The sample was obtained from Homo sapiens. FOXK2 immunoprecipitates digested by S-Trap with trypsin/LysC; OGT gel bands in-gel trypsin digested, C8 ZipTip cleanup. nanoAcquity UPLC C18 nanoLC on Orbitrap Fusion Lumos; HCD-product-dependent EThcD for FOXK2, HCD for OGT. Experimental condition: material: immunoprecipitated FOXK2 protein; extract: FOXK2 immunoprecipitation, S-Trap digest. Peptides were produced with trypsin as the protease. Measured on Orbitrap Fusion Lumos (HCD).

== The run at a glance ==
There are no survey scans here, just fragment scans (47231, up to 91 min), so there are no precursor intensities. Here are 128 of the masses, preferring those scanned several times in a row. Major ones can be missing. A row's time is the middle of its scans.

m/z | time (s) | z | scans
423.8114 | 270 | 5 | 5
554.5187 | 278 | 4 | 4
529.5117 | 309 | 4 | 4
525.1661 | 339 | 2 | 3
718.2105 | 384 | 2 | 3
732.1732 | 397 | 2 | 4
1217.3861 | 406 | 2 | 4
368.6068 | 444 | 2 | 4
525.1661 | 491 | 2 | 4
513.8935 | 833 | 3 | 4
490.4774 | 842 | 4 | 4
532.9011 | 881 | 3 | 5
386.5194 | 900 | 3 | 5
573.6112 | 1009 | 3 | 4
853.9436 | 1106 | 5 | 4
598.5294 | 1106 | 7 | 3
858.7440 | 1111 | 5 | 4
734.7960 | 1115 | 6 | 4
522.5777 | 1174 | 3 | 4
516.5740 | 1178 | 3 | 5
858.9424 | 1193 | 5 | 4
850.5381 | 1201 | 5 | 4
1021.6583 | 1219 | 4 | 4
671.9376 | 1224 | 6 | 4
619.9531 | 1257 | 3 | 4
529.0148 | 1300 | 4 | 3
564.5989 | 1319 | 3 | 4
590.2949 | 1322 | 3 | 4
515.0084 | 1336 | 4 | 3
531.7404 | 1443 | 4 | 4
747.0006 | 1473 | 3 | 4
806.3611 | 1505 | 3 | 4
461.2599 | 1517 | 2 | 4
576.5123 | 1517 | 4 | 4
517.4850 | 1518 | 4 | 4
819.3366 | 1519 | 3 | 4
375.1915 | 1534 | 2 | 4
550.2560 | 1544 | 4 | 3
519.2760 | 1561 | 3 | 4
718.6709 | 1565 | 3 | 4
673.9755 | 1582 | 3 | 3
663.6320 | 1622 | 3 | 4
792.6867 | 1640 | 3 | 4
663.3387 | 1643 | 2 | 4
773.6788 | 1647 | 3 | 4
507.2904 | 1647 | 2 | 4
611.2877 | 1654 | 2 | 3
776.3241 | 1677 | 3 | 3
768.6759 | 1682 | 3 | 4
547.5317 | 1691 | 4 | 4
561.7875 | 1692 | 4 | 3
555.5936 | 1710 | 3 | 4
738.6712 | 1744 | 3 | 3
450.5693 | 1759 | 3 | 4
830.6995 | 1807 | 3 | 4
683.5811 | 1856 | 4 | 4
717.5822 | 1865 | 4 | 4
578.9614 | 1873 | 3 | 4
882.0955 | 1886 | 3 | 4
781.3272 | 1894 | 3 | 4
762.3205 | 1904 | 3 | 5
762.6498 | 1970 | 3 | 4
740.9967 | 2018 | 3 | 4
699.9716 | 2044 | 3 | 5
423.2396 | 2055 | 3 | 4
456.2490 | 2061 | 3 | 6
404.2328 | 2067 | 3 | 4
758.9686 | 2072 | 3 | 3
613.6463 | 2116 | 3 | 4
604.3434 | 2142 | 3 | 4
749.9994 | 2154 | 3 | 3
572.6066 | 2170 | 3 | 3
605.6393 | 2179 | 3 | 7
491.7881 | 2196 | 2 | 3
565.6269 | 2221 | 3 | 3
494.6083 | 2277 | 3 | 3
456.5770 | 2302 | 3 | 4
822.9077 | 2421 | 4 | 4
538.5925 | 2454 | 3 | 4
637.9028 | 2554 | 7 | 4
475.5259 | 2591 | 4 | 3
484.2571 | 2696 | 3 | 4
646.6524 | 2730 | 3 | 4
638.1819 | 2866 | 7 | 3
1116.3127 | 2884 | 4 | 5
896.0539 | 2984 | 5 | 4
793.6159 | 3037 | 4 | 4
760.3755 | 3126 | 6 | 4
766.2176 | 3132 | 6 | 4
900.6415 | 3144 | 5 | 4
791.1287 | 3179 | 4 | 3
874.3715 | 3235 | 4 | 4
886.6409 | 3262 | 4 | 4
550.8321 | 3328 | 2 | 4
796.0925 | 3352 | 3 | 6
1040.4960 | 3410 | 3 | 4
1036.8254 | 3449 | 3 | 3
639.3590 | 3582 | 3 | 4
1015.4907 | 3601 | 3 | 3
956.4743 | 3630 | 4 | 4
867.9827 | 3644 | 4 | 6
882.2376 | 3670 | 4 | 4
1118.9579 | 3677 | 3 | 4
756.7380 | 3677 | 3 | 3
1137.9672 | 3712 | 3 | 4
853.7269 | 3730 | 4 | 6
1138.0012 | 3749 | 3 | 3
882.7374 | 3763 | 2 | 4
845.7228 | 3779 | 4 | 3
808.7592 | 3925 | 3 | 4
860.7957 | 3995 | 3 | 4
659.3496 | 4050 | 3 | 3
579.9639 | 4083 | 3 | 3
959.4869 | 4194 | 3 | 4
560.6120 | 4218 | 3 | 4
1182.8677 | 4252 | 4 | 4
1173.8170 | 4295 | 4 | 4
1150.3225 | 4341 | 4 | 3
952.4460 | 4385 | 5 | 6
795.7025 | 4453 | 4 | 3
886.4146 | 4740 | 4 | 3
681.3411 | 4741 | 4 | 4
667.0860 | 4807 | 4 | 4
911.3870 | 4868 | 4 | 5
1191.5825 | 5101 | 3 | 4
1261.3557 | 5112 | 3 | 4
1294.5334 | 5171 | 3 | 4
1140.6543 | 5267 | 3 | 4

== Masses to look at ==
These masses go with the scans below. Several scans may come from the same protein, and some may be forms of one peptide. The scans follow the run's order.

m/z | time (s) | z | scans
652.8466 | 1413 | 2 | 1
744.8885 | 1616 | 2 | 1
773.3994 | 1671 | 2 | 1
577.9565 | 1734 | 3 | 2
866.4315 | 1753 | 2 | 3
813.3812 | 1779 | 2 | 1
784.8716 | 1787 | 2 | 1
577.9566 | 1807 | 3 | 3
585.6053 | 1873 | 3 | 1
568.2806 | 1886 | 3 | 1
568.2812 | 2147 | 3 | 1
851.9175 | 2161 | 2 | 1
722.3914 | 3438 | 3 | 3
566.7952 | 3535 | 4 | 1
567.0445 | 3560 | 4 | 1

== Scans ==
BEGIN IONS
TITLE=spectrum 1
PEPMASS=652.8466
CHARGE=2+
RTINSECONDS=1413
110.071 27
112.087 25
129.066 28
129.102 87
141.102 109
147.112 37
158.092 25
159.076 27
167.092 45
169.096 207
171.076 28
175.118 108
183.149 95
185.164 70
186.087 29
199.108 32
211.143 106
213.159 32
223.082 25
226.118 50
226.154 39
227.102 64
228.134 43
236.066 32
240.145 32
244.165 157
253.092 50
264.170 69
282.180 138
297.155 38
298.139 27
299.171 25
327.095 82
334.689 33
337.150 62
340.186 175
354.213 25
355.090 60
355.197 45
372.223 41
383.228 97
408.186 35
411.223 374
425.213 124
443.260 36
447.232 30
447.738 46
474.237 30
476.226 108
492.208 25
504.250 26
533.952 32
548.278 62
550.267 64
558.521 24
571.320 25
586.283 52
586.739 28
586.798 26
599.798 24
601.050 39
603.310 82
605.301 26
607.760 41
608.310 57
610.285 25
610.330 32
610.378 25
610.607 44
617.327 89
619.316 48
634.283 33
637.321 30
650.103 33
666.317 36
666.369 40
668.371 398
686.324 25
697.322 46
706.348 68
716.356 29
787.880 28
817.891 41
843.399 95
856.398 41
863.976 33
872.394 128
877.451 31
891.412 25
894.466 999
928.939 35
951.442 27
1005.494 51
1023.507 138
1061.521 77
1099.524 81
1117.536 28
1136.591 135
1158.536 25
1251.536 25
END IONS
Fragment annotation: 894.466 = y9 | 668.371 = y7 | 411.223 = b4 | 169.096 = b2 | 340.186 = internal PLE | 244.165 = y2 | 282.180 = b3 | 1023.507 = y10 | 1136.591 = y11 | 425.213 = internal PGAAQ | 141.102 = a2 | 211.143 = internal PL | 383.228 = a4 | 183.149 = internal PL-CO | 617.327 = y12²⁺ | 129.102 = y1-H2O | 1061.521 = b11 | 264.170 = b3-H2O | 227.102 = internal EP | 1005.494 = y10-H2O | 226.118 = internal QP | 447.738 = y9²⁺ | 355.197 = y3-NH3 | 372.223 = y3 | 226.154 = y2-H2O | 297.155 = internal AQP | 147.112 = y1 | 443.260 = y4 | 334.689 = y7²⁺ | 199.108 = internal EP-CO | 637.321 = b6 | 716.356 = b7-H2O | 129.066 = internal GA | 571.320 = y6 | 354.213 = y3-H2O
Best match: APLEPEPGAAQPK
Chance of being right: 0.99
Close rivals: none

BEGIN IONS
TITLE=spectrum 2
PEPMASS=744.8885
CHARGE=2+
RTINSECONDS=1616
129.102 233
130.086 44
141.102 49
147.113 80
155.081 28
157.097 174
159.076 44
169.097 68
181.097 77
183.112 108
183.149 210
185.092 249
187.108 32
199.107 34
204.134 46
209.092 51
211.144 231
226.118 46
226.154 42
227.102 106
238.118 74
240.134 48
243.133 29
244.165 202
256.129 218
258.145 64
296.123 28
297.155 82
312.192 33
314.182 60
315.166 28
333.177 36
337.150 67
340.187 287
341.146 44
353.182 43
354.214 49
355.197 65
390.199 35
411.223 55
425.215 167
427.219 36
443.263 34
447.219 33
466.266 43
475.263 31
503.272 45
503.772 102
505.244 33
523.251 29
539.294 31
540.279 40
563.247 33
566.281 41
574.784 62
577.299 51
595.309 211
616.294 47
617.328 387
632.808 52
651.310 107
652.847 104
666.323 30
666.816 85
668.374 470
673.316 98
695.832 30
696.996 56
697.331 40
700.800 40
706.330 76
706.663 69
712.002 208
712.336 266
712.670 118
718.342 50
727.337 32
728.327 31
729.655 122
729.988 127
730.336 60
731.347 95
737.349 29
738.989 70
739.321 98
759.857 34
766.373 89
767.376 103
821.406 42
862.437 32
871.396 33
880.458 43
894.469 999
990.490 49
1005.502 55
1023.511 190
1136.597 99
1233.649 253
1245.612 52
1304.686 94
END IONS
Compared with scan 1, the neutral mass is about 184.08 Da heavier. Recurring here: scan 1's y1, y2, y4, y7, y9, y10, y11 and y12²⁺. Shifted by that mass: scan 1's b2 to 353.182 (b4 here), b3 to 466.266 (b5 here), b4 to 595.309 (b6 here), b6 to 821.406 (b8 here), b11 to 1245.612 (b13 here).
Fragment annotation: 894.469 = y9 | 668.374 = y7 | 617.328 = y12²⁺ | 340.187 = internal PLE | 1233.649 = y12 | 185.092 = b2 | 129.102 = y1-H2O | 211.144 = internal PL | 256.129 = b3 | 595.309 = b6 | 183.149 = internal PL-CO | 244.165 = y2 | 1023.511 = y10 | 157.097 = a2 | 425.215 = internal PGAAQ | 227.102 = internal EP | 652.847 = y13²⁺ | 1136.597 = y11 | 1304.686 = y13 | 297.155 = internal AQP | 147.113 = y1 | 238.118 = b3-H2O | 169.097 = internal PA | 355.197 = y3-NH3 | 1005.502 = y10-H2O | 411.223 = internal APLE | 1245.612 = b13 | 577.299 = b6-H2O | 209.092 = internal EP-H2O | 141.102 = internal PA-CO | 354.214 = y3-H2O | 226.118 = internal QP | 130.086 = y1-NH3 | 353.182 = b4 | 466.266 = b5 | 226.154 = y2-H2O | 821.406 = b8 | 566.281 = internal PLEPE | 443.263 = y4 | 199.107 = internal EP-CO | 243.133 = internal LE | 523.251 = internal PEPGAA | 155.081 = internal PG
Best match: SPAPLEPEPGAAQPK
Chance of being right: 0.99
Close rivals: none

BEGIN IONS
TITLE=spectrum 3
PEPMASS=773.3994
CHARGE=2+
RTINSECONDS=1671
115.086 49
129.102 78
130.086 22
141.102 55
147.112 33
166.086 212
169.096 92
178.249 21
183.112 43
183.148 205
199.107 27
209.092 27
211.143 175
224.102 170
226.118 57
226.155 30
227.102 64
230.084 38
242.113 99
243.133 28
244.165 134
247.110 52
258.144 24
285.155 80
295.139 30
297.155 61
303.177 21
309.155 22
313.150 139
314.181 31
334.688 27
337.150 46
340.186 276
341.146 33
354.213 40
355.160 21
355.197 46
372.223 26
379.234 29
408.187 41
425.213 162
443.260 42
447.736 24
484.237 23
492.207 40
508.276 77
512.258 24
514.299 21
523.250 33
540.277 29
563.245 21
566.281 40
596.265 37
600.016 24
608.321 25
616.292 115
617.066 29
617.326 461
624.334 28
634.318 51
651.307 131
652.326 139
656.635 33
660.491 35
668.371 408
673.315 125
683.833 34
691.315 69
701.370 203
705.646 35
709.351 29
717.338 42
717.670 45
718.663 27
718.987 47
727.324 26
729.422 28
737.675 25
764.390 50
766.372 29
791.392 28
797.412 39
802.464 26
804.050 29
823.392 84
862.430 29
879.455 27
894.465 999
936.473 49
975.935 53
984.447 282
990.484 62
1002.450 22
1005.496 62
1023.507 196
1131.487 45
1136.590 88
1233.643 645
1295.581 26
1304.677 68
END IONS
Compared with scan 2, the neutral mass is about 57.02 Da heavier. The peaks in common include scan 2's y4, y7, y9, y10, y11, y12, y12²⁺ and y13. Shifted by that mass: scan 2's b2 to 242.113 (b3 here), b3 to 313.150 (b4 here), b6 to 652.326 (b7 here).
Fragment annotation: 894.465 = y9 | 1233.643 = y12 | 617.326 = y12²⁺ | 668.371 = y7 | 340.186 = internal PLE | 183.148 = internal PL-CO | 701.370 = y14²⁺ | 1023.507 = y10 | 211.143 = internal PL | 224.102 = b3-H2O | 425.213 = internal PGAAQ | 313.150 = b4 | 652.326 = b7 | 244.165 = y2 | 242.113 = b3 | 169.096 = internal PA | 1136.590 = y11 | 285.155 = a4 | 129.102 = y1-H2O | 508.276 = internal PAPLE | 1304.677 = y13 | 227.102 = internal EP | 1005.496 = y10-H2O | 297.155 = internal AQP | 226.118 = internal QP | 141.102 = internal PA-CO | 634.318 = b7-H2O | 764.390 = prec-H2O²⁺ | 355.197 = y3-NH3 | 443.260 = y4 | 566.281 = internal PLEPE | 354.213 = y3-H2O | 797.412 = y8 | 147.112 = y1 | 523.250 = internal PEPGAA | 226.155 = y2-H2O | 295.139 = b4-H2O | 379.234 = internal PAPL | 243.133 = internal LE | 624.334 = a7 | 209.092 = internal EP-H2O | 199.107 = internal EP-CO | 372.223 = y3 | 608.321 = y12-H2O²⁺ | 447.736 = y9²⁺ | 512.258 = y10²⁺ | 130.086 = y1-NH3 | 355.160 = internal EPGA | 514.299 = y5
Best match: GSPAPLEPEPGAAQPK
Chance of being right: 0.99
Close rivals: none

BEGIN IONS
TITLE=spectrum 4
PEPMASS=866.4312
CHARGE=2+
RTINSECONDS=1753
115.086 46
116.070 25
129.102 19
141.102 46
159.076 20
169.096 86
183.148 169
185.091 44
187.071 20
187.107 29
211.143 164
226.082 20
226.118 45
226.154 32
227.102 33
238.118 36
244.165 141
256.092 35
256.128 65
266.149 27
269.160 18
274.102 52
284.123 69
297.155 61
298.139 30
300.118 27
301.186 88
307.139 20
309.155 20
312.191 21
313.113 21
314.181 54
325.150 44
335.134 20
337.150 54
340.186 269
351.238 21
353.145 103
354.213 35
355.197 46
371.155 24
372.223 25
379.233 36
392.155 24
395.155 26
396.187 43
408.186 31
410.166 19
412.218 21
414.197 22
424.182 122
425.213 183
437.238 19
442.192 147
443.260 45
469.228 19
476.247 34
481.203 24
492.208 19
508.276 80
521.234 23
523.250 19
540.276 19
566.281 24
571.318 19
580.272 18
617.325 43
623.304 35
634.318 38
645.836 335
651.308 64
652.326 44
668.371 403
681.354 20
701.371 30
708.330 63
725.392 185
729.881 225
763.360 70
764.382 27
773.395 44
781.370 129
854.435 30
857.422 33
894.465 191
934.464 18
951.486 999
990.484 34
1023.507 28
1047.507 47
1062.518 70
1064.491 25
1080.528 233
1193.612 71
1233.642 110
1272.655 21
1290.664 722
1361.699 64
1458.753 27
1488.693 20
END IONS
Against scan 3, the neutral mass is about 186.06 Da heavier. Recurring here: that scan's y2, y3, y4 and y7. Moved by the same mass: scan 3's y9 to 1080.528 (y10 here).
Fragment annotation: 951.486 = y9 | 1290.664 = y12 | 668.371 = y7 | 645.836 = y12²⁺ | 340.186 = internal PLE | 1080.528 = y10 | 729.881 = y14²⁺ | 425.213 = internal PGAAQ | 183.148 = internal PL-CO | 211.143 = internal PL | 442.192 = b5 | 244.165 = y2 | 781.370 = b8 | 424.182 = b5-H2O | 353.145 = b4-H2O | 169.096 = internal PA | 508.276 = internal PAPLE | 1193.612 = y11 | 763.360 = b8-H2O | 1062.518 = y10-H2O | 284.123 = internal PE(cam) | 256.128 = internal SPA | 1361.699 = y13 | 297.155 = internal AQP | 274.102 = b3 | 355.197 = y3-NH3 | 141.102 = internal PA-CO | 443.260 = y4 | 226.118 = internal QP | 652.326 = b7 | 773.395 = y15²⁺ | 185.091 = internal SP | 634.318 = b7-H2O | 238.118 = internal SPA-H2O | 379.233 = internal PAPL | 256.092 = b3-H2O | 354.213 = y3-H2O | 623.304 = internal PLEPE(cam) | 476.247 = y9²⁺ | 857.422 = prec-H2O²⁺ | 227.102 = internal EP | 226.154 = y2-H2O | 854.435 = y8 | 266.149 = internal PAP | 1458.753 = y14 | 372.223 = y3 | 1064.491 = b10 | 371.155 = b4 | 521.234 = b6-H2O | 414.197 = a5 | 1272.655 = y12-H2O | 159.076 = a2 | 681.354 = y13²⁺ | 1488.693 = b15 | 187.071 = b2 | 571.318 = y6 | 437.238 = internal PLEP | 129.102 = y1-H2O | 580.272 = internal PE(cam)PGAA | 934.464 = y9-NH3
Best match: EGSPAPLEPE(cam)PGAAQPK
Chance of being right: 0.90
Close rivals: none

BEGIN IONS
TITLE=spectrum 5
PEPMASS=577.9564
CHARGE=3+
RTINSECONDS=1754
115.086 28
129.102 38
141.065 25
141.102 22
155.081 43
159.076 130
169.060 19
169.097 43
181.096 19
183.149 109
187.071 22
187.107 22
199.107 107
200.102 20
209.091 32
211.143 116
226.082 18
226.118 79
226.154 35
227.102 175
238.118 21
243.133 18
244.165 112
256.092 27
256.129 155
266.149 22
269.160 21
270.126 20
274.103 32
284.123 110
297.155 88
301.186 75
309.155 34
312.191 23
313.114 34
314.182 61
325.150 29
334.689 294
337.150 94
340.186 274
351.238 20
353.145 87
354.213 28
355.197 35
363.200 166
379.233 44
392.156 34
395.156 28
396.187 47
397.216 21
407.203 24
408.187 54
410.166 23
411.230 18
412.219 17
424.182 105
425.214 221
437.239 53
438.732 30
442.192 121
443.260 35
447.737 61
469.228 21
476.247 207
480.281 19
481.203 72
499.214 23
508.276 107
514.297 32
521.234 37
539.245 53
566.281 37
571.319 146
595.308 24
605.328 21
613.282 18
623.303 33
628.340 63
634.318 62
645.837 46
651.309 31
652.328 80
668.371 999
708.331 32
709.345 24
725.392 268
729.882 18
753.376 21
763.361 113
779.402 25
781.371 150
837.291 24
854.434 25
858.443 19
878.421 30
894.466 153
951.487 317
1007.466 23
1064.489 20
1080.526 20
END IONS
Same neutral mass as scan 4, at another charge and at about the same time. Recurring here: scan 4's y6, y7, y8, y9, y9²⁺, y10, y12²⁺ and y14²⁺.
Fragment annotation: 668.371 = y7 | 951.487 = y9 | 334.689 = y7²⁺ | 340.186 = internal PLE | 425.214 = internal PGAAQ | 476.247 = y9²⁺ | 227.102 = internal EP | 256.129 = internal SPA | 781.371 = b8 | 571.319 = y6 | 159.076 = a2 | 442.192 = b5 | 211.143 = internal PL | 763.361 = b8-H2O | 244.165 = y2 | 284.123 = internal PE(cam) | 183.149 = internal PL-CO | 508.276 = internal PAPLE | 199.107 = internal EP-CO | 424.182 = b5-H2O | 297.155 = internal AQP | 353.145 = b4-H2O | 652.328 = b7 | 226.118 = internal QP | 634.318 = b7-H2O | 437.239 = internal PLEP | 539.245 = b6 | 645.837 = y12²⁺ | 379.233 = internal PAPL | 155.081 = internal PG | 169.097 = internal PA | 129.102 = y1-H2O | 521.234 = b6-H2O | 443.260 = y4 | 355.197 = y3-NH3 | 226.154 = y2-H2O | 623.303 = internal PLEPE(cam) | 514.297 = y5 | 274.103 = b3 | 209.091 = internal EP-H2O | 878.421 = b9 | 354.213 = y3-H2O | 256.092 = b3-H2O | 854.434 = y8 | 141.102 = internal PA-CO | 187.071 = b2 | 266.149 = internal PAP | 605.328 = internal PAPLEP | 238.118 = internal SPA-H2O | 753.376 = a8 | 1080.526 = y10 | 1064.489 = b10 | 200.102 = internal AQ | 169.060 = b2-H2O | 243.133 = internal LE | 729.882 = y14²⁺
Best match: EGSPAPLEPE(cam)PGAAQPK
Chance of being right: 0.70
Close rivals: none

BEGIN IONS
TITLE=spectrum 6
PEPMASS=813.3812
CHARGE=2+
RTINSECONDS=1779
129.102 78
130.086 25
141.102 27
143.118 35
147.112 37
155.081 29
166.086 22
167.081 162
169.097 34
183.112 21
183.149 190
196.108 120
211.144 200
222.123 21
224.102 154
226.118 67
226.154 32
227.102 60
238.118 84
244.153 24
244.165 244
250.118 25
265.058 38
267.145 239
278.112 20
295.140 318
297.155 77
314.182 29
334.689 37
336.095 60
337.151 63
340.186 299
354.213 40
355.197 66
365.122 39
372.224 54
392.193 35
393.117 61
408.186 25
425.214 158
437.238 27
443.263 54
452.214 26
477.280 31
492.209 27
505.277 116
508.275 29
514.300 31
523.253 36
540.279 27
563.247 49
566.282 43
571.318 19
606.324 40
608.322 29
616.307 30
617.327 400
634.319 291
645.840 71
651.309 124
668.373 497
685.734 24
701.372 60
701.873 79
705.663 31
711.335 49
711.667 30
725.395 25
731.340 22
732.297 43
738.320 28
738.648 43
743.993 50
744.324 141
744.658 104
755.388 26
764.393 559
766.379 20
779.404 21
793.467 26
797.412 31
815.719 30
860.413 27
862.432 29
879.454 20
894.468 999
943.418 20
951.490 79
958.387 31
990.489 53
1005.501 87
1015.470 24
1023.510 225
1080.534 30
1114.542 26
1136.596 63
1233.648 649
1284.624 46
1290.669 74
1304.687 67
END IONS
Relative to scan 3, the neutral mass is about 79.96 Da heavier. Recurring here: scan 3's y8, y9, y10, y11, y12, y12²⁺, y13 and y14²⁺. Moved by the same mass: that scan's b4 to 393.117, b7 to 732.297.
Fragment annotation: 894.468 = y9 | 1233.648 = y12 | 764.393 = prec-H3PO4²⁺ | 668.373 = y7 | 617.327 = y12²⁺ | 295.140 = b4-H3PO4 | 340.186 = internal PLE | 634.319 = b7-H3PO4 | 244.165 = y2 | 1023.510 = y10 | 211.144 = internal PL | 183.149 = internal PL-CO | 425.214 = internal PGAAQ | 224.102 = b3-H3PO4 | 505.277 = b6-H3PO4 | 1005.501 = y10-H2O | 701.873 = y14²⁺ isotope | 129.102 = y1-H2O | 297.155 = internal AQP | 1304.687 = y13 | 226.118 = internal QP | 355.197 = y3-NH3 | 1136.596 = y11 | 393.117 = b4 | 227.102 = internal EP | 701.372 = y14²⁺ | 336.095 = internal S(ph)PA | 443.263 = y4 | 372.224 = y3 | 1284.624 = b14-H3PO4 | 732.297 = b7 | 566.282 = internal PLEPE | 354.213 = y3-H2O | 365.122 = a4 | 265.058 = internal S(ph)P | 147.112 = y1 | 523.253 = internal PEPGAA | 392.193 = b5-H3PO4 | 169.097 = internal PA | 226.154 = y2-H2O | 514.300 = y5 | 958.387 = b9 | 797.412 = y8 | 155.081 = internal PG | 608.322 = y12-H2O²⁺ | 508.275 = internal PAPLE | 437.238 = internal PLEP | 860.413 = b9-H3PO4 | 141.102 = internal PA-CO | 452.214 = internal PEPGA | 130.086 = y1-NH3 | 779.404 = y8-H2O | 571.318 = y6
Best match: GS(ph)PAPLEPEPGAAQPK
Chance of being right: 0.99
Close rivals: none

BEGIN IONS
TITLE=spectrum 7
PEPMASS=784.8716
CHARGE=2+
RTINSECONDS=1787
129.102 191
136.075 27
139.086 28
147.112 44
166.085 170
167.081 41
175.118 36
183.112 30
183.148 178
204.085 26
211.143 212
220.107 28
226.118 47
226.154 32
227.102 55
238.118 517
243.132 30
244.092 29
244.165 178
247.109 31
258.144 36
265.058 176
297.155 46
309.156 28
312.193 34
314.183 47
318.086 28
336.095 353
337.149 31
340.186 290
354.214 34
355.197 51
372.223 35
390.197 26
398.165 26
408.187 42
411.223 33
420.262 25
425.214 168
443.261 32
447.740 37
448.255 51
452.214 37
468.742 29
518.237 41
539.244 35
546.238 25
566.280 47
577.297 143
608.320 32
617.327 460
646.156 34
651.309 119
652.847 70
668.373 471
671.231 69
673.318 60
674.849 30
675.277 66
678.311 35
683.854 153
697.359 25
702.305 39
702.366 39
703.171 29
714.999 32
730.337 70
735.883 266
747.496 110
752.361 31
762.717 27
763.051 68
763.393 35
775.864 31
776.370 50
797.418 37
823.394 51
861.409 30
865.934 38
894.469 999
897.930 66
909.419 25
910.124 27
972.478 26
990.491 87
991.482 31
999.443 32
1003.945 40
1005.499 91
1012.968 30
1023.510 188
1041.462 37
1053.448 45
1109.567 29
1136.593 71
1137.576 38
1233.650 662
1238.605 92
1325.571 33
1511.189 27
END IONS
Compared with scan 6, the neutral mass is about 57.02 Da lighter. The peaks in common include scan 6's y4, y7, y8, y9, y10, y11, y12 and y12²⁺. Shifted by that mass: scan 6's b4 to 336.095 (b3 here), b7 to 675.277 (b6 here).
Fragment annotation: 894.469 = y9 | 1233.650 = y12 | 238.118 = b3-H3PO4 | 668.373 = y7 | 617.327 = y12²⁺ | 336.095 = b3 | 340.186 = internal PLE | 735.883 = prec-H3PO4²⁺ | 211.143 = internal PL | 129.102 = y1-H2O | 1023.510 = y10 | 183.148 = internal PL-CO | 244.165 = y2 | 265.058 = b2 | 425.214 = internal PGAAQ | 577.297 = b6-H3PO4 | 1005.499 = y10-H2O | 1136.593 = y11 | 652.847 = y13²⁺ | 675.277 = b6 | 227.102 = internal EP | 448.255 = b5-H3PO4 | 355.197 = y3-NH3 | 776.370 = prec-NH3²⁺ | 226.118 = internal QP | 566.280 = internal PLEPE | 297.155 = internal AQP | 147.112 = y1 | 167.081 = b2-H3PO4 | 518.237 = a5 | 797.418 = y8 | 452.214 = internal PEPGA | 447.740 = y9²⁺ | 372.223 = y3 | 354.214 = y3-H2O | 411.223 = internal APLE | 1325.571 = b13 | 608.320 = y12-H2O²⁺ | 443.261 = y4 | 226.154 = y2-H2O | 775.864 = prec-H2O²⁺ | 243.132 = internal LE | 318.086 = b3-H2O | 546.238 = b5
Best match: S(ph)PAPLEPEPGAAQPK
Chance of being right: 0.99
Close rivals: none

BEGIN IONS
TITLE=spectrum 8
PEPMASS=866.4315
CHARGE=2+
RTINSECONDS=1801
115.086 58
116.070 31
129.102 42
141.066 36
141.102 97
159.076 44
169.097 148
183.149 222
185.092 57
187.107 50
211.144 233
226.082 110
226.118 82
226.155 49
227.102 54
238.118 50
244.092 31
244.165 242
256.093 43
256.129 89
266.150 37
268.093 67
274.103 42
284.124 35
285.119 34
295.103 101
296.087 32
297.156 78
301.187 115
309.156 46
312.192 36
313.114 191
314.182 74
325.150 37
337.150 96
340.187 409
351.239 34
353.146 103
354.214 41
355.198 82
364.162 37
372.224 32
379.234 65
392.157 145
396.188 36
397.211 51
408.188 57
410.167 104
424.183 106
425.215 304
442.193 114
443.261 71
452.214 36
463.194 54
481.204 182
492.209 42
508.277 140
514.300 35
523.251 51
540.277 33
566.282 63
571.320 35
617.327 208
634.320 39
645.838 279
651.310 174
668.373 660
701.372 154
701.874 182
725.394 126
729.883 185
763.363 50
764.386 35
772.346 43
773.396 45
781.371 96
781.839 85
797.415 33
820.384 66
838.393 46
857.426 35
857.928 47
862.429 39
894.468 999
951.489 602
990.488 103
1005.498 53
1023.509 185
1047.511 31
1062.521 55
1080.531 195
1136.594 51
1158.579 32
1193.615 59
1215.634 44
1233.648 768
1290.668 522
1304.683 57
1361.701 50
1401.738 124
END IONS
Same precursor as scan 4. A modification may sit on another residue here, which would move the fragments between the two sites. Recurring here: that scan's y2, y3, y4, y6 and y7.
Fragment annotation: 894.468 = y9 | 1233.648 = y12 | 668.373 = y7 | 340.187 = internal PLE | 425.215 = internal PGAAQ | 244.165 = y2 | 211.144 = internal PL | 183.149 = internal PL-CO | 617.327 = y12²⁺ | 313.114 = b3-H2O | 1023.509 = y10 | 481.204 = b5-H2O | 701.874 = y14²⁺ isotope | 701.372 = y14²⁺ | 169.097 = internal PA | 508.277 = internal PAPLE | 1401.738 = y14 | 226.082 = b2-H2O | 410.167 = b4-H2O | 141.102 = internal PA-CO | 256.129 = internal SPA | 226.118 = internal QP | 355.198 = y3-NH3 | 297.156 = internal AQP | 443.261 = y4 | 820.384 = b8-H2O | 379.234 = internal PAPL | 566.282 = internal PLEPE | 185.092 = internal SP | 1304.683 = y13 | 227.102 = internal EP | 1005.498 = y10-H2O | 523.251 = internal PEPGAA | 1136.594 = y11 | 238.118 = internal SPA-H2O | 226.155 = y2-H2O | 857.928 = prec-H2O²⁺ isotope | 838.393 = b8 | 773.396 = y16²⁺ | 159.076 = a1 | 1215.634 = y12-H2O | 129.102 = y1-H2O | 354.214 = y3-H2O | 266.150 = internal PAP | 452.214 = internal PEPGA | 764.386 = y16-H2O²⁺ | 284.124 = internal EPG | 514.300 = y5 | 857.426 = prec-H2O²⁺ | 571.320 = y6 | 797.415 = y8 | 372.224 = y3 | 244.092 = b2
Best match: E(cam)GSPAPLEPEPGAAQPK
Chance of being right: 0.55
Close rivals: EGSPAPLE(cam)PEPGAAQPK (0.15); (cam)-EGSPAPLEPEPGAAQPK (0.05)
The site of the modification is ambiguous.

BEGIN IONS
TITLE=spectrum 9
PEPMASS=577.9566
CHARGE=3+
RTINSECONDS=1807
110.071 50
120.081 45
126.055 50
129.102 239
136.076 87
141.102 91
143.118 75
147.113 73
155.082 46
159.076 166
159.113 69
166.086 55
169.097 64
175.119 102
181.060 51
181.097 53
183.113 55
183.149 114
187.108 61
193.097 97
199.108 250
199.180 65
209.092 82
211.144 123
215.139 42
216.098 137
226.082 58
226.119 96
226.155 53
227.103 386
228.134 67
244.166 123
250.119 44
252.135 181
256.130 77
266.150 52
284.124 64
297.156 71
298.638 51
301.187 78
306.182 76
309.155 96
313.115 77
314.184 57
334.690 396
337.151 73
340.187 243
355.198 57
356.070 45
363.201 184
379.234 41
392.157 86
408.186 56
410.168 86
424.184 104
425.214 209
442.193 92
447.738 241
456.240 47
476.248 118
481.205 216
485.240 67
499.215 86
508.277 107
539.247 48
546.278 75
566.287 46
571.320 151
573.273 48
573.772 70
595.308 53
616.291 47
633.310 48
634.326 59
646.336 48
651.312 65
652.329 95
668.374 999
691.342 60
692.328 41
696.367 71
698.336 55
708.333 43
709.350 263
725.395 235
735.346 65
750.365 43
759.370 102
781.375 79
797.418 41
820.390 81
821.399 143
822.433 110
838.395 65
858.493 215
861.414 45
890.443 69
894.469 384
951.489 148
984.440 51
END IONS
The same neutral mass as scan 4, at another charge. A modification may sit on another residue here, which would move the fragments between the two sites. Shared peaks include that scan's y2, y6 and y7.
Fragment annotation: 668.374 = y7 | 334.690 = y7²⁺ | 894.469 = y9 | 709.350 = b7 | 340.187 = internal PLE | 447.738 = y9²⁺ | 129.102 = y1-H2O | 481.205 = b5-H2O | 425.214 = internal PGAAQ | 159.076 = a1 | 571.320 = y6 | 216.098 = a2 | 244.166 = y2 | 508.277 = internal PAPLE | 226.119 = internal PGA | 499.215 = b5 | 410.168 = b4-H2O | 820.390 = b8-H2O | 313.115 = b3-H2O | 256.130 = internal SPA | 147.113 = y1 | 297.156 = internal AQP | 838.395 = b8 | 284.124 = internal EPG | 691.342 = b7-H2O | 226.082 = b2-H2O | 355.198 = y3-NH3 | 226.155 = y2-H2O | 266.150 = internal PAP | 797.418 = y8 | 379.234 = internal PAPL
Best match: E(cam)GSPAPLEPEPGAAQPK
Chance of being right: 0.60
Close rivals: (cam)-EGSPAPLEPEPGAAQPK (0.15)
The site of the modification is ambiguous.

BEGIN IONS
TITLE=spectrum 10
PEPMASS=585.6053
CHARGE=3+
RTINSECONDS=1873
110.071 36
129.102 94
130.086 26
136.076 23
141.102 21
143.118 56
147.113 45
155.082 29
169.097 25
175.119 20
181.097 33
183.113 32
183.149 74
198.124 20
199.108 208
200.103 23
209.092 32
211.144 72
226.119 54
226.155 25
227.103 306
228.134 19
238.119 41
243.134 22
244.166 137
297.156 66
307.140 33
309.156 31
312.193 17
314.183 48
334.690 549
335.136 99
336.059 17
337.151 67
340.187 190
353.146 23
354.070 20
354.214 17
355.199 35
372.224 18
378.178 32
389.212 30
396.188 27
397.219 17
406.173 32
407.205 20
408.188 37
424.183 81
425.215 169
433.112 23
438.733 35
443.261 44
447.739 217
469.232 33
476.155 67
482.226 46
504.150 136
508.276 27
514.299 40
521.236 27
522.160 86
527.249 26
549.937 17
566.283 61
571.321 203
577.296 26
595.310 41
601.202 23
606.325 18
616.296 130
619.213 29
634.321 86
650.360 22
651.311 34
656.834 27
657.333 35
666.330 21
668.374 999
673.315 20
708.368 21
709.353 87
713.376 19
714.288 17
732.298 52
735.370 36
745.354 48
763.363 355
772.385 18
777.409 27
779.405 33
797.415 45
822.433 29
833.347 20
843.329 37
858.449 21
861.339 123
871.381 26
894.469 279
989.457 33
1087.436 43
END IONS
Compared with scan 4, the neutral mass is about 22.95 Da heavier. Recurring here: that scan's y2, y3, y4, y6 and y7. Moved by the same mass: scan 4's b10 to 1087.436.
Fragment annotation: 668.374 = y7 | 334.690 = y7²⁺ | 763.363 = b8-H3PO4 | 227.103 = internal EP | 894.469 = y9 | 447.739 = y9²⁺ | 199.108 = internal EP-CO | 571.321 = y6 | 340.187 = internal PLE | 425.215 = internal PGAAQ | 244.166 = y2 | 504.150 = b5-H2O | 861.339 = b8 | 129.102 = y1-H2O | 634.321 = b7-H3PO4 | 522.160 = b5 | 424.183 = b5-H3PO4 | 183.149 = internal PL-CO | 211.144 = internal PL | 297.156 = internal AQP | 566.283 = internal PLEPE | 226.119 = internal QP | 732.298 = b7 | 797.415 = y8 | 147.113 = y1 | 443.261 = y4 | 1087.436 = b10 | 514.299 = y5 | 843.329 = b8-H2O | 438.733 = y9-H2O²⁺ | 355.199 = y3-NH3 | 469.232 = internal LEPE | 779.405 = y8-H2O | 989.457 = b10-H3PO4 | 209.092 = internal EP-H2O | 619.213 = b6 | 155.082 = internal PG | 508.276 = internal PAPLE | 521.236 = b6-H3PO4 | 130.086 = y1-NH3 | 226.155 = y2-H2O | 169.097 = internal PA | 601.202 = b6-H2O | 433.112 = b4-H2O | 353.146 = b4-H3PO4 | 200.103 = internal AQ | 243.134 = internal LE | 141.102 = internal PA-CO | 833.347 = a8 | 354.070 = b3 | 198.124 = internal QP-CO | 372.224 = y3 | 336.059 = b3-H2O | 354.214 = y3-H2O | 714.288 = b7-H2O
Best match: EGS(ph)PAPLEPEPGAAQPK
Chance of being right: 0.90
Close rivals: none

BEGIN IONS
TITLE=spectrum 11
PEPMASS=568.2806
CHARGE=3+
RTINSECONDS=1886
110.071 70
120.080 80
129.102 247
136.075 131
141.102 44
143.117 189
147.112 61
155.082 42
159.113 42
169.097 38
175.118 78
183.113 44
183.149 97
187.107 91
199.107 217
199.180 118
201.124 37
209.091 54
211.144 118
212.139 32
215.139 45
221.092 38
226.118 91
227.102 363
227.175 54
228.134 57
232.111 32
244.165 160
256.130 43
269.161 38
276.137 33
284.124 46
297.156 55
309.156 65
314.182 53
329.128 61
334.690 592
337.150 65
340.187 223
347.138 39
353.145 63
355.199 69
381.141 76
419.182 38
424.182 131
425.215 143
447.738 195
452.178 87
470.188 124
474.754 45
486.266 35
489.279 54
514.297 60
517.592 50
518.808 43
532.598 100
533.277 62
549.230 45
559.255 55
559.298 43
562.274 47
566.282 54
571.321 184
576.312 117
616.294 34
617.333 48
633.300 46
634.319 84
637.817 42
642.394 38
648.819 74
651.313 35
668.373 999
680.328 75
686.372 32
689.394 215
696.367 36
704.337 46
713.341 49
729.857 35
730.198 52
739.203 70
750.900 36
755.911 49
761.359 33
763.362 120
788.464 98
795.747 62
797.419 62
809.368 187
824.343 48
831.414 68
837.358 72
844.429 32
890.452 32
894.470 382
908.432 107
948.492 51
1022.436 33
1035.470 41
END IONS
Relative to scan 4, this peptide measures about 29.03 Da lighter. The peaks in common include that scan's y2, y6 and y7. Shifted by that mass: that scan's b10 to 1035.470.
Fragment annotation: 668.373 = y7 | 334.690 = y7²⁺ | 894.470 = y9 | 129.102 = y1-H2O | 340.187 = internal PLE | 447.738 = y9²⁺ | 809.368 = b8 | 571.321 = y6 | 244.165 = y2 | 425.215 = internal PGAAQ | 470.188 = b5 | 226.118 = internal PGA | 452.178 = b5-H2O | 381.141 = b4-H2O | 680.328 = b7 | 355.199 = y3-NH3 | 797.419 = y8 | 147.112 = y1 | 514.297 = y5 | 297.156 = internal AQP | 566.282 = internal PLEPE | 617.333 = y12²⁺ | 562.274 = prec-H2O³⁺ | 284.124 = internal EPG | 549.230 = b6-H2O | 256.130 = internal SPA | 1035.470 = b10
Best match: (fo)-EGSPAPLEPEPGAAQPK
Chance of being right: 0.85
Close rivals: none

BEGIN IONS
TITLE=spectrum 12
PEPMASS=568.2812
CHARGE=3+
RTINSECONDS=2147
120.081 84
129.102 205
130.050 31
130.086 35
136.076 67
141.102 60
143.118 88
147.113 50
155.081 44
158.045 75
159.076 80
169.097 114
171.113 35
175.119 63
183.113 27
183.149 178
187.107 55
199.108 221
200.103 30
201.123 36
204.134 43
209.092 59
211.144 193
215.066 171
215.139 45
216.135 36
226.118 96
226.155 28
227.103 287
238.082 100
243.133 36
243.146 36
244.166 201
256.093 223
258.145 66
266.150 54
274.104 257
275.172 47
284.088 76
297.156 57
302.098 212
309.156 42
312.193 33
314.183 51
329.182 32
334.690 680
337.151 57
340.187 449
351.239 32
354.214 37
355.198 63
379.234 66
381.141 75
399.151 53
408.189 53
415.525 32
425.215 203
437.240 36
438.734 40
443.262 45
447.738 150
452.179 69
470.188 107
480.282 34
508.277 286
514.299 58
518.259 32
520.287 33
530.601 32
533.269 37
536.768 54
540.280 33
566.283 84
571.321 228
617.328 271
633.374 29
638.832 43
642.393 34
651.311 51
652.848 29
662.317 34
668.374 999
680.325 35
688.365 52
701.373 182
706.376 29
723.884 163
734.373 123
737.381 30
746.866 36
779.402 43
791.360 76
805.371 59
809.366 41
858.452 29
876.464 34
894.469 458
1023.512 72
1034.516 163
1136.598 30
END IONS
The same precursor as scan 11, but 4 min later. The peaks in common include scan 11's y2, y5, y6, y7, y7²⁺, y9, y9²⁺ and y12²⁺.
Fragment annotation: 668.374 = y7 | 334.690 = y7²⁺ | 894.469 = y9 | 340.187 = internal PLE | 227.103 = internal EP | 508.277 = internal PAPLE | 617.328 = y12²⁺ | 274.104 = a3 | 571.321 = y6 | 199.108 = internal EP-CO | 302.098 = b3 | 129.102 = y1-H2O | 425.215 = internal PGAAQ | 244.166 = y2 | 211.144 = internal PL | 701.373 = y14²⁺ | 183.149 = internal PL-CO | 215.066 = b2 | 447.738 = y9²⁺ | 169.097 = internal PA | 470.188 = b5 | 226.118 = internal QP | 566.283 = internal PLEPE | 284.088 = b3-H2O | 791.360 = b8-H2O | 381.141 = b4-H2O | 158.045 = b1 | 1023.512 = y10 | 452.179 = b5-H2O | 379.234 = internal PAPL | 355.198 = y3-NH3 | 141.102 = internal PA-CO | 209.092 = internal EP-H2O | 514.299 = y5 | 297.156 = internal AQP | 266.150 = internal PAP | 399.151 = b4 | 147.113 = y1 | 215.139 = internal LE-CO | 443.262 = y4 | 155.081 = internal PG | 779.402 = y8-H2O | 809.366 = b8 | 438.734 = y9-H2O²⁺ | 354.214 = y3-H2O | 437.240 = internal PLEP | 243.133 = internal LE | 130.086 = y1-NH3 | 680.325 = b7 | 876.464 = y9-H2O | 662.317 = b7-H2O | 130.050 = a1 | 200.103 = internal AQ | 1136.598 = y11 | 652.848 = y13²⁺ | 226.155 = y2-H2O
Best match: (fo)-EGSPAPLEPEPGAAQPK
Chance of being right: 0.85
Close rivals: none

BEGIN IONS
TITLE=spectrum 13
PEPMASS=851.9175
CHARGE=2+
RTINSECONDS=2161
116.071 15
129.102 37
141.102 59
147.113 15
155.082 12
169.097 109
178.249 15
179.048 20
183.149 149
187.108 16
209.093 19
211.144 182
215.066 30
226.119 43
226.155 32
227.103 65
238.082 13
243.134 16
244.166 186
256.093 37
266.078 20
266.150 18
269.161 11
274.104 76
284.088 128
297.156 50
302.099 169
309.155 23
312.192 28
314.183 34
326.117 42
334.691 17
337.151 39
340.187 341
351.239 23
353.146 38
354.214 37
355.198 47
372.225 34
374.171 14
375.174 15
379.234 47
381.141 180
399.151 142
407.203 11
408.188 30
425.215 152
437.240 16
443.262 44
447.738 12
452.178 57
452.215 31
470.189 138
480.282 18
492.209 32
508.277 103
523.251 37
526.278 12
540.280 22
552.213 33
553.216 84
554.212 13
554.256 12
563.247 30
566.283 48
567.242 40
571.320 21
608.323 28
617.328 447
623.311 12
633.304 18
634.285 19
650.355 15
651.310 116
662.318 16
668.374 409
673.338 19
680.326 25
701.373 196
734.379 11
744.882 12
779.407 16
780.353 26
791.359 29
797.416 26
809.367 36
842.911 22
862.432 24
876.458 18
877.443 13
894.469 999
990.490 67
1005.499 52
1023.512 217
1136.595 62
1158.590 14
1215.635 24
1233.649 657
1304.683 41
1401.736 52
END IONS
The same neutral mass as scan 11, in a different charge state, but 5 min later. The peaks in common include that scan's y1, y2, y6, y7, y8, y9, y9²⁺ and y12²⁺.
Fragment annotation: 894.469 = y9 | 1233.649 = y12 | 617.328 = y12²⁺ | 668.374 = y7 | 340.187 = internal PLE | 1023.512 = y10 | 701.373 = y14²⁺ | 244.166 = y2 | 211.144 = internal PL | 381.141 = b4-H2O | 302.099 = b3 | 425.215 = internal PGAAQ | 183.149 = internal PL-CO | 399.151 = b4 | 470.189 = b5 | 284.088 = b3-H2O | 169.097 = internal PA | 508.277 = internal PAPLE | 274.104 = a3 | 227.103 = internal EP | 1136.595 = y11 | 141.102 = internal PA-CO | 452.178 = b5-H2O | 1401.736 = y14 | 1005.499 = y10-H2O | 297.156 = internal AQP | 566.283 = internal PLEPE | 355.198 = y3-NH3 | 379.234 = internal PAPL | 443.262 = y4 | 226.119 = internal QP | 1304.683 = y13 | 567.242 = b6 | 523.251 = internal PEPGAA | 354.214 = y3-H2O | 129.102 = y1-H2O | 809.367 = b8 | 372.225 = y3 | 226.155 = y2-H2O | 452.215 = internal PEPGA | 215.066 = b2 | 791.359 = b8-H2O | 608.323 = y12-H2O²⁺ | 797.416 = y8 | 680.326 = b7 | 1215.635 = y12-H2O | 842.911 = prec-H2O²⁺ | 571.320 = y6 | 209.093 = internal EP-H2O | 266.150 = internal PAP | 876.458 = y9-H2O | 662.318 = b7-H2O | 779.407 = y8-H2O | 437.240 = internal PLEP | 243.134 = internal LE | 147.113 = y1 | 877.443 = y9-NH3 | 744.882 = y15²⁺ | 155.082 = internal PG | 447.738 = y9²⁺
Best match: (fo)-EGSPAPLEPEPGAAQPK
Chance of being right: 0.90
Close rivals: none

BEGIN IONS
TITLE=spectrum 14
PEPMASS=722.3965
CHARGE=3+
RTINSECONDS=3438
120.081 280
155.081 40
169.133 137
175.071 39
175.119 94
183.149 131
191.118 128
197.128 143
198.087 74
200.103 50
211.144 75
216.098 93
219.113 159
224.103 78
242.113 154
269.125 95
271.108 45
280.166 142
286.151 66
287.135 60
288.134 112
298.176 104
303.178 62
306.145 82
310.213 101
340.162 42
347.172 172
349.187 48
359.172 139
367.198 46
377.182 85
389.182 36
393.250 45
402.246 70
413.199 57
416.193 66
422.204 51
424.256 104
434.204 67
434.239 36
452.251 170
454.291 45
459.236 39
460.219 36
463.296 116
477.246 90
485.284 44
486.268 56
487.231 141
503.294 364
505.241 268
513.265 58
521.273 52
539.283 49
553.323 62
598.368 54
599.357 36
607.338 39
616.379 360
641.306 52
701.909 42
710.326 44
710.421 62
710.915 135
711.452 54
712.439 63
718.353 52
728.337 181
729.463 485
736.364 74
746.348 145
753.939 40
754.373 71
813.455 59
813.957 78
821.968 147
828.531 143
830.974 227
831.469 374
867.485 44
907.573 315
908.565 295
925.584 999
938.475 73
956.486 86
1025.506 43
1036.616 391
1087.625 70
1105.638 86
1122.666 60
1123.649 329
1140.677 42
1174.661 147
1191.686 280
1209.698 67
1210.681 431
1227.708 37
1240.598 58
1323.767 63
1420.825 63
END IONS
Fragment annotation: 925.584 = y8 | 729.463 = y6 | 1036.616 = y9-NH3 | 831.469 = y16²⁺ isotope | 503.294 = y4 | 616.379 = y5 | 1123.649 = y10-NH3 | 907.573 = y8-H2O | 908.565 = y8-NH3 | 120.081 = imm. F | 1191.686 = y11-H2O | 505.241 = b5 | 830.974 = y16²⁺ | 728.337 = b8-H2O | 347.172 = b3 | 452.251 = internal PGSPL | 219.113 = b2 | 242.113 = internal PGS | 821.968 = y16-H2O²⁺ | 746.348 = b8 | 197.128 = internal PV | 828.531 = y7 | 280.166 = internal PLS(-h2o) | 487.231 = b5-H2O | 169.133 = internal PV-CO | 183.149 = internal PL-CO | 191.118 = a2 | 463.296 = y8²⁺ | 298.176 = internal SPL | 310.213 = internal PVL | 269.125 = internal AQS-H2O | 175.119 = y1 | 216.098 = internal QS | 477.246 = a5 | 956.486 = b10 | 224.103 = internal PGS-H2O | 211.144 = internal PL | 198.087 = internal QS-H2O | 938.475 = b10-H2O | 402.246 = y3 | 434.204 = b4 | 1209.698 = y11 | 286.151 = y2-NH3 | 416.193 = b4-H2O | 712.439 = y6-NH3 | 710.421 = y13²⁺ | 303.178 = y2 | 287.135 = internal AQS | 1122.666 = y10-H2O | 1240.598 = b13 | 486.268 = y4-NH3 | 598.368 = y5-H2O | 711.452 = y6-H2O | 521.273 = internal PGSPLS(-h2o) | 641.306 = b7-H2O | 718.353 = a8 | 200.103 = internal AQ | 367.198 = internal SPLS(-h2o) | 454.291 = y8-H2O²⁺ | 485.284 = y4-H2O | 1025.506 = b11 | 701.909 = y13-NH3²⁺ | 1140.677 = y10 | 753.939 = y14²⁺ | 155.081 = internal PG | 599.357 = y5-NH3
Best match: FAQSAPGSPLS(-h2o)SQPVLITVQR
Chance of being right: 0.60
Close rivals: FAQSAPGSPLSS(-h2o)QPVLITVQR (0.25)
The site of the modification is ambiguous.

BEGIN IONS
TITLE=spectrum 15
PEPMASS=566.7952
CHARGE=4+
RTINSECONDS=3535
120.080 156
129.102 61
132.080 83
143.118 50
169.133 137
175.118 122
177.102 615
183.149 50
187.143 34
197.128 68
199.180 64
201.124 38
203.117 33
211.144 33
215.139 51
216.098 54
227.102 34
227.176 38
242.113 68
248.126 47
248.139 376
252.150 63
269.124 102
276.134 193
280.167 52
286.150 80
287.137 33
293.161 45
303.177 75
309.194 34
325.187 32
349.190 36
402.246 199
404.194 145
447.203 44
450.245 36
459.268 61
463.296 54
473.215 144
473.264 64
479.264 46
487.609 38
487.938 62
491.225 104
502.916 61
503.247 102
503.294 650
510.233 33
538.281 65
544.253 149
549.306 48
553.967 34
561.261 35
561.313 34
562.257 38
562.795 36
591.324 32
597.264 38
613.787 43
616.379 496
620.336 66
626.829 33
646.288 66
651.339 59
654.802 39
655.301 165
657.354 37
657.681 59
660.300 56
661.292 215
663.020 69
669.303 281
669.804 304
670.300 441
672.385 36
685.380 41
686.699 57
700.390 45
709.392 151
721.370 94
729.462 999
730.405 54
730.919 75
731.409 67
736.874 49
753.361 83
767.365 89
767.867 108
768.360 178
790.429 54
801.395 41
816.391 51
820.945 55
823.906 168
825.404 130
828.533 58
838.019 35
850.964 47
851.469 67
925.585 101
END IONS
Fragment annotation: 729.462 = y6 | 503.294 = y4 | 616.379 = y5 | 402.246 = y3 | 120.080 = imm. F | 175.118 = y1 | 269.124 = internal AQS-H2O | 925.585 = y8 | 286.150 = y2-NH3 | 303.177 = y2 | 252.150 = y4²⁺ | 828.533 = y7 | 463.296 = y8²⁺ | 287.137 = internal AQS | 325.187 = internal QPV
Best match: FAQSAPGS(ph)PLSSQPVLITVQR via the M+1 peak
Chance of being right: 0.50
Close rivals: FAQS(ph)APGSPLSSQPVLITVQR via the M+1 peak (0.25); FAQSAPGSPLS(ph)SQPVLITVQR via the M+1 peak (0.10); FAQSAPGSPLSS(ph)QPVLITVQR via the M+1 peak (0.05)
The site of the modification is ambiguous.

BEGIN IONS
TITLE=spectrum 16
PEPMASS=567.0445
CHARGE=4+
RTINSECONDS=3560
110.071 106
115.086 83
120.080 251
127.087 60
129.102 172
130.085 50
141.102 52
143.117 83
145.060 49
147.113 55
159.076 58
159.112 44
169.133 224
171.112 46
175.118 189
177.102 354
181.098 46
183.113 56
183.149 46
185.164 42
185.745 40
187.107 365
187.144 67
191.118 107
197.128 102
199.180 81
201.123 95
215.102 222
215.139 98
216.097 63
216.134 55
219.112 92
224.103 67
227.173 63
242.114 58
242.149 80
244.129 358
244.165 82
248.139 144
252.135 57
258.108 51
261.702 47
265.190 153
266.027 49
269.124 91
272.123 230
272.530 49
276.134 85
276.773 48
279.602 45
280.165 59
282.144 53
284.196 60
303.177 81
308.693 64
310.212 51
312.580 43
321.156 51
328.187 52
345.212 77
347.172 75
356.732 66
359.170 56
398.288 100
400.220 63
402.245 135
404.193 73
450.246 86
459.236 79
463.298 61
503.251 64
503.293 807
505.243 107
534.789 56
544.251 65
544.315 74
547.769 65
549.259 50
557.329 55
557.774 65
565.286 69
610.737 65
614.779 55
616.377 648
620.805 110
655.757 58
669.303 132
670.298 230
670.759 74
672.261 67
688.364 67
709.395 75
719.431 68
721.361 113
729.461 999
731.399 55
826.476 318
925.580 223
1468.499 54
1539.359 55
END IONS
Fragment annotation: 729.461 = y6 | 503.293 = y4 | 616.377 = y5 | 120.080 = imm. F | 925.580 = y8 | 175.118 = y1 | 402.245 = y3 | 191.118 = a2 | 505.243 = b5 | 219.112 = b2 | 303.177 = y2 | 347.172 = b3 | 719.431 = y13²⁺ | 308.693 = y5²⁺ | 463.298 = y8²⁺ | 310.212 = internal PVL
Best match: FAQSAPGS(ph)PLSSQPVLITVQR via the M+2 peak
Chance of being right: 0.75
Close rivals: FAQS(ph)APGSPLSSQPVLITVQR via the M+2 peak (0.10); FAQSAPGSPLS(ph)SQPVLITVQR via the M+2 peak (0.05)
The site of the modification is ambiguous.

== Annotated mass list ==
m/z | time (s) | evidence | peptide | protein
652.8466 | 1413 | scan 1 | APLEPEPGAAQPK | FOXK2
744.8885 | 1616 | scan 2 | SPAPLEPEPGAAQPK | FOXK2
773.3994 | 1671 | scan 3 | GSPAPLEPEPGAAQPK | FOXK2
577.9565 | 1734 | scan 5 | EGSPAPLEPE(cam)PGAAQPK (uncertain) | FOXK2, if the peptide is right
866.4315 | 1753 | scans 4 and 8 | EGSPAPLEPE(cam)PGAAQPK | FOXK2
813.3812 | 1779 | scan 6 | GS(ph)PAPLEPEPGAAQPK | FOXK2
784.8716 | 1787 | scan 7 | S(ph)PAPLEPEPGAAQPK | FOXK2
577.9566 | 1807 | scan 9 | E(cam)GSPAPLEPEPGAAQPK (uncertain) | FOXK2, if the peptide is right
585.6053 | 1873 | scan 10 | EGS(ph)PAPLEPEPGAAQPK | FOXK2
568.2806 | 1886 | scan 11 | (fo)-EGSPAPLEPEPGAAQPK | FOXK2
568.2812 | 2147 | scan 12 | (fo)-EGSPAPLEPEPGAAQPK | FOXK2
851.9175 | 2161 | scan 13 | (fo)-EGSPAPLEPEPGAAQPK | FOXK2
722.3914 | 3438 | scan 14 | FAQSAPGSPLS(-h2o)SQPVLITVQR (site uncertain) | FOXK2
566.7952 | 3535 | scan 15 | FAQSAPGS(ph)PLSSQPVLITVQR via the M+1 peak (site uncertain) | FOXK2
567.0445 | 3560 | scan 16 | FAQSAPGS(ph)PLSSQPVLITVQR via the M+2 peak (site uncertain) | FOXK2

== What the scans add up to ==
- Scans 1, 2, 3, 4, 6, 7, 10, 11, 12, 13, 14, 15 and 16: 5 peptides of Forkhead box protein K2 (FOXK2, Q01167). These scans cover residues 396-412 and 421-441 of its 660 residues. Scans 5, 8 and 9 may belong here too.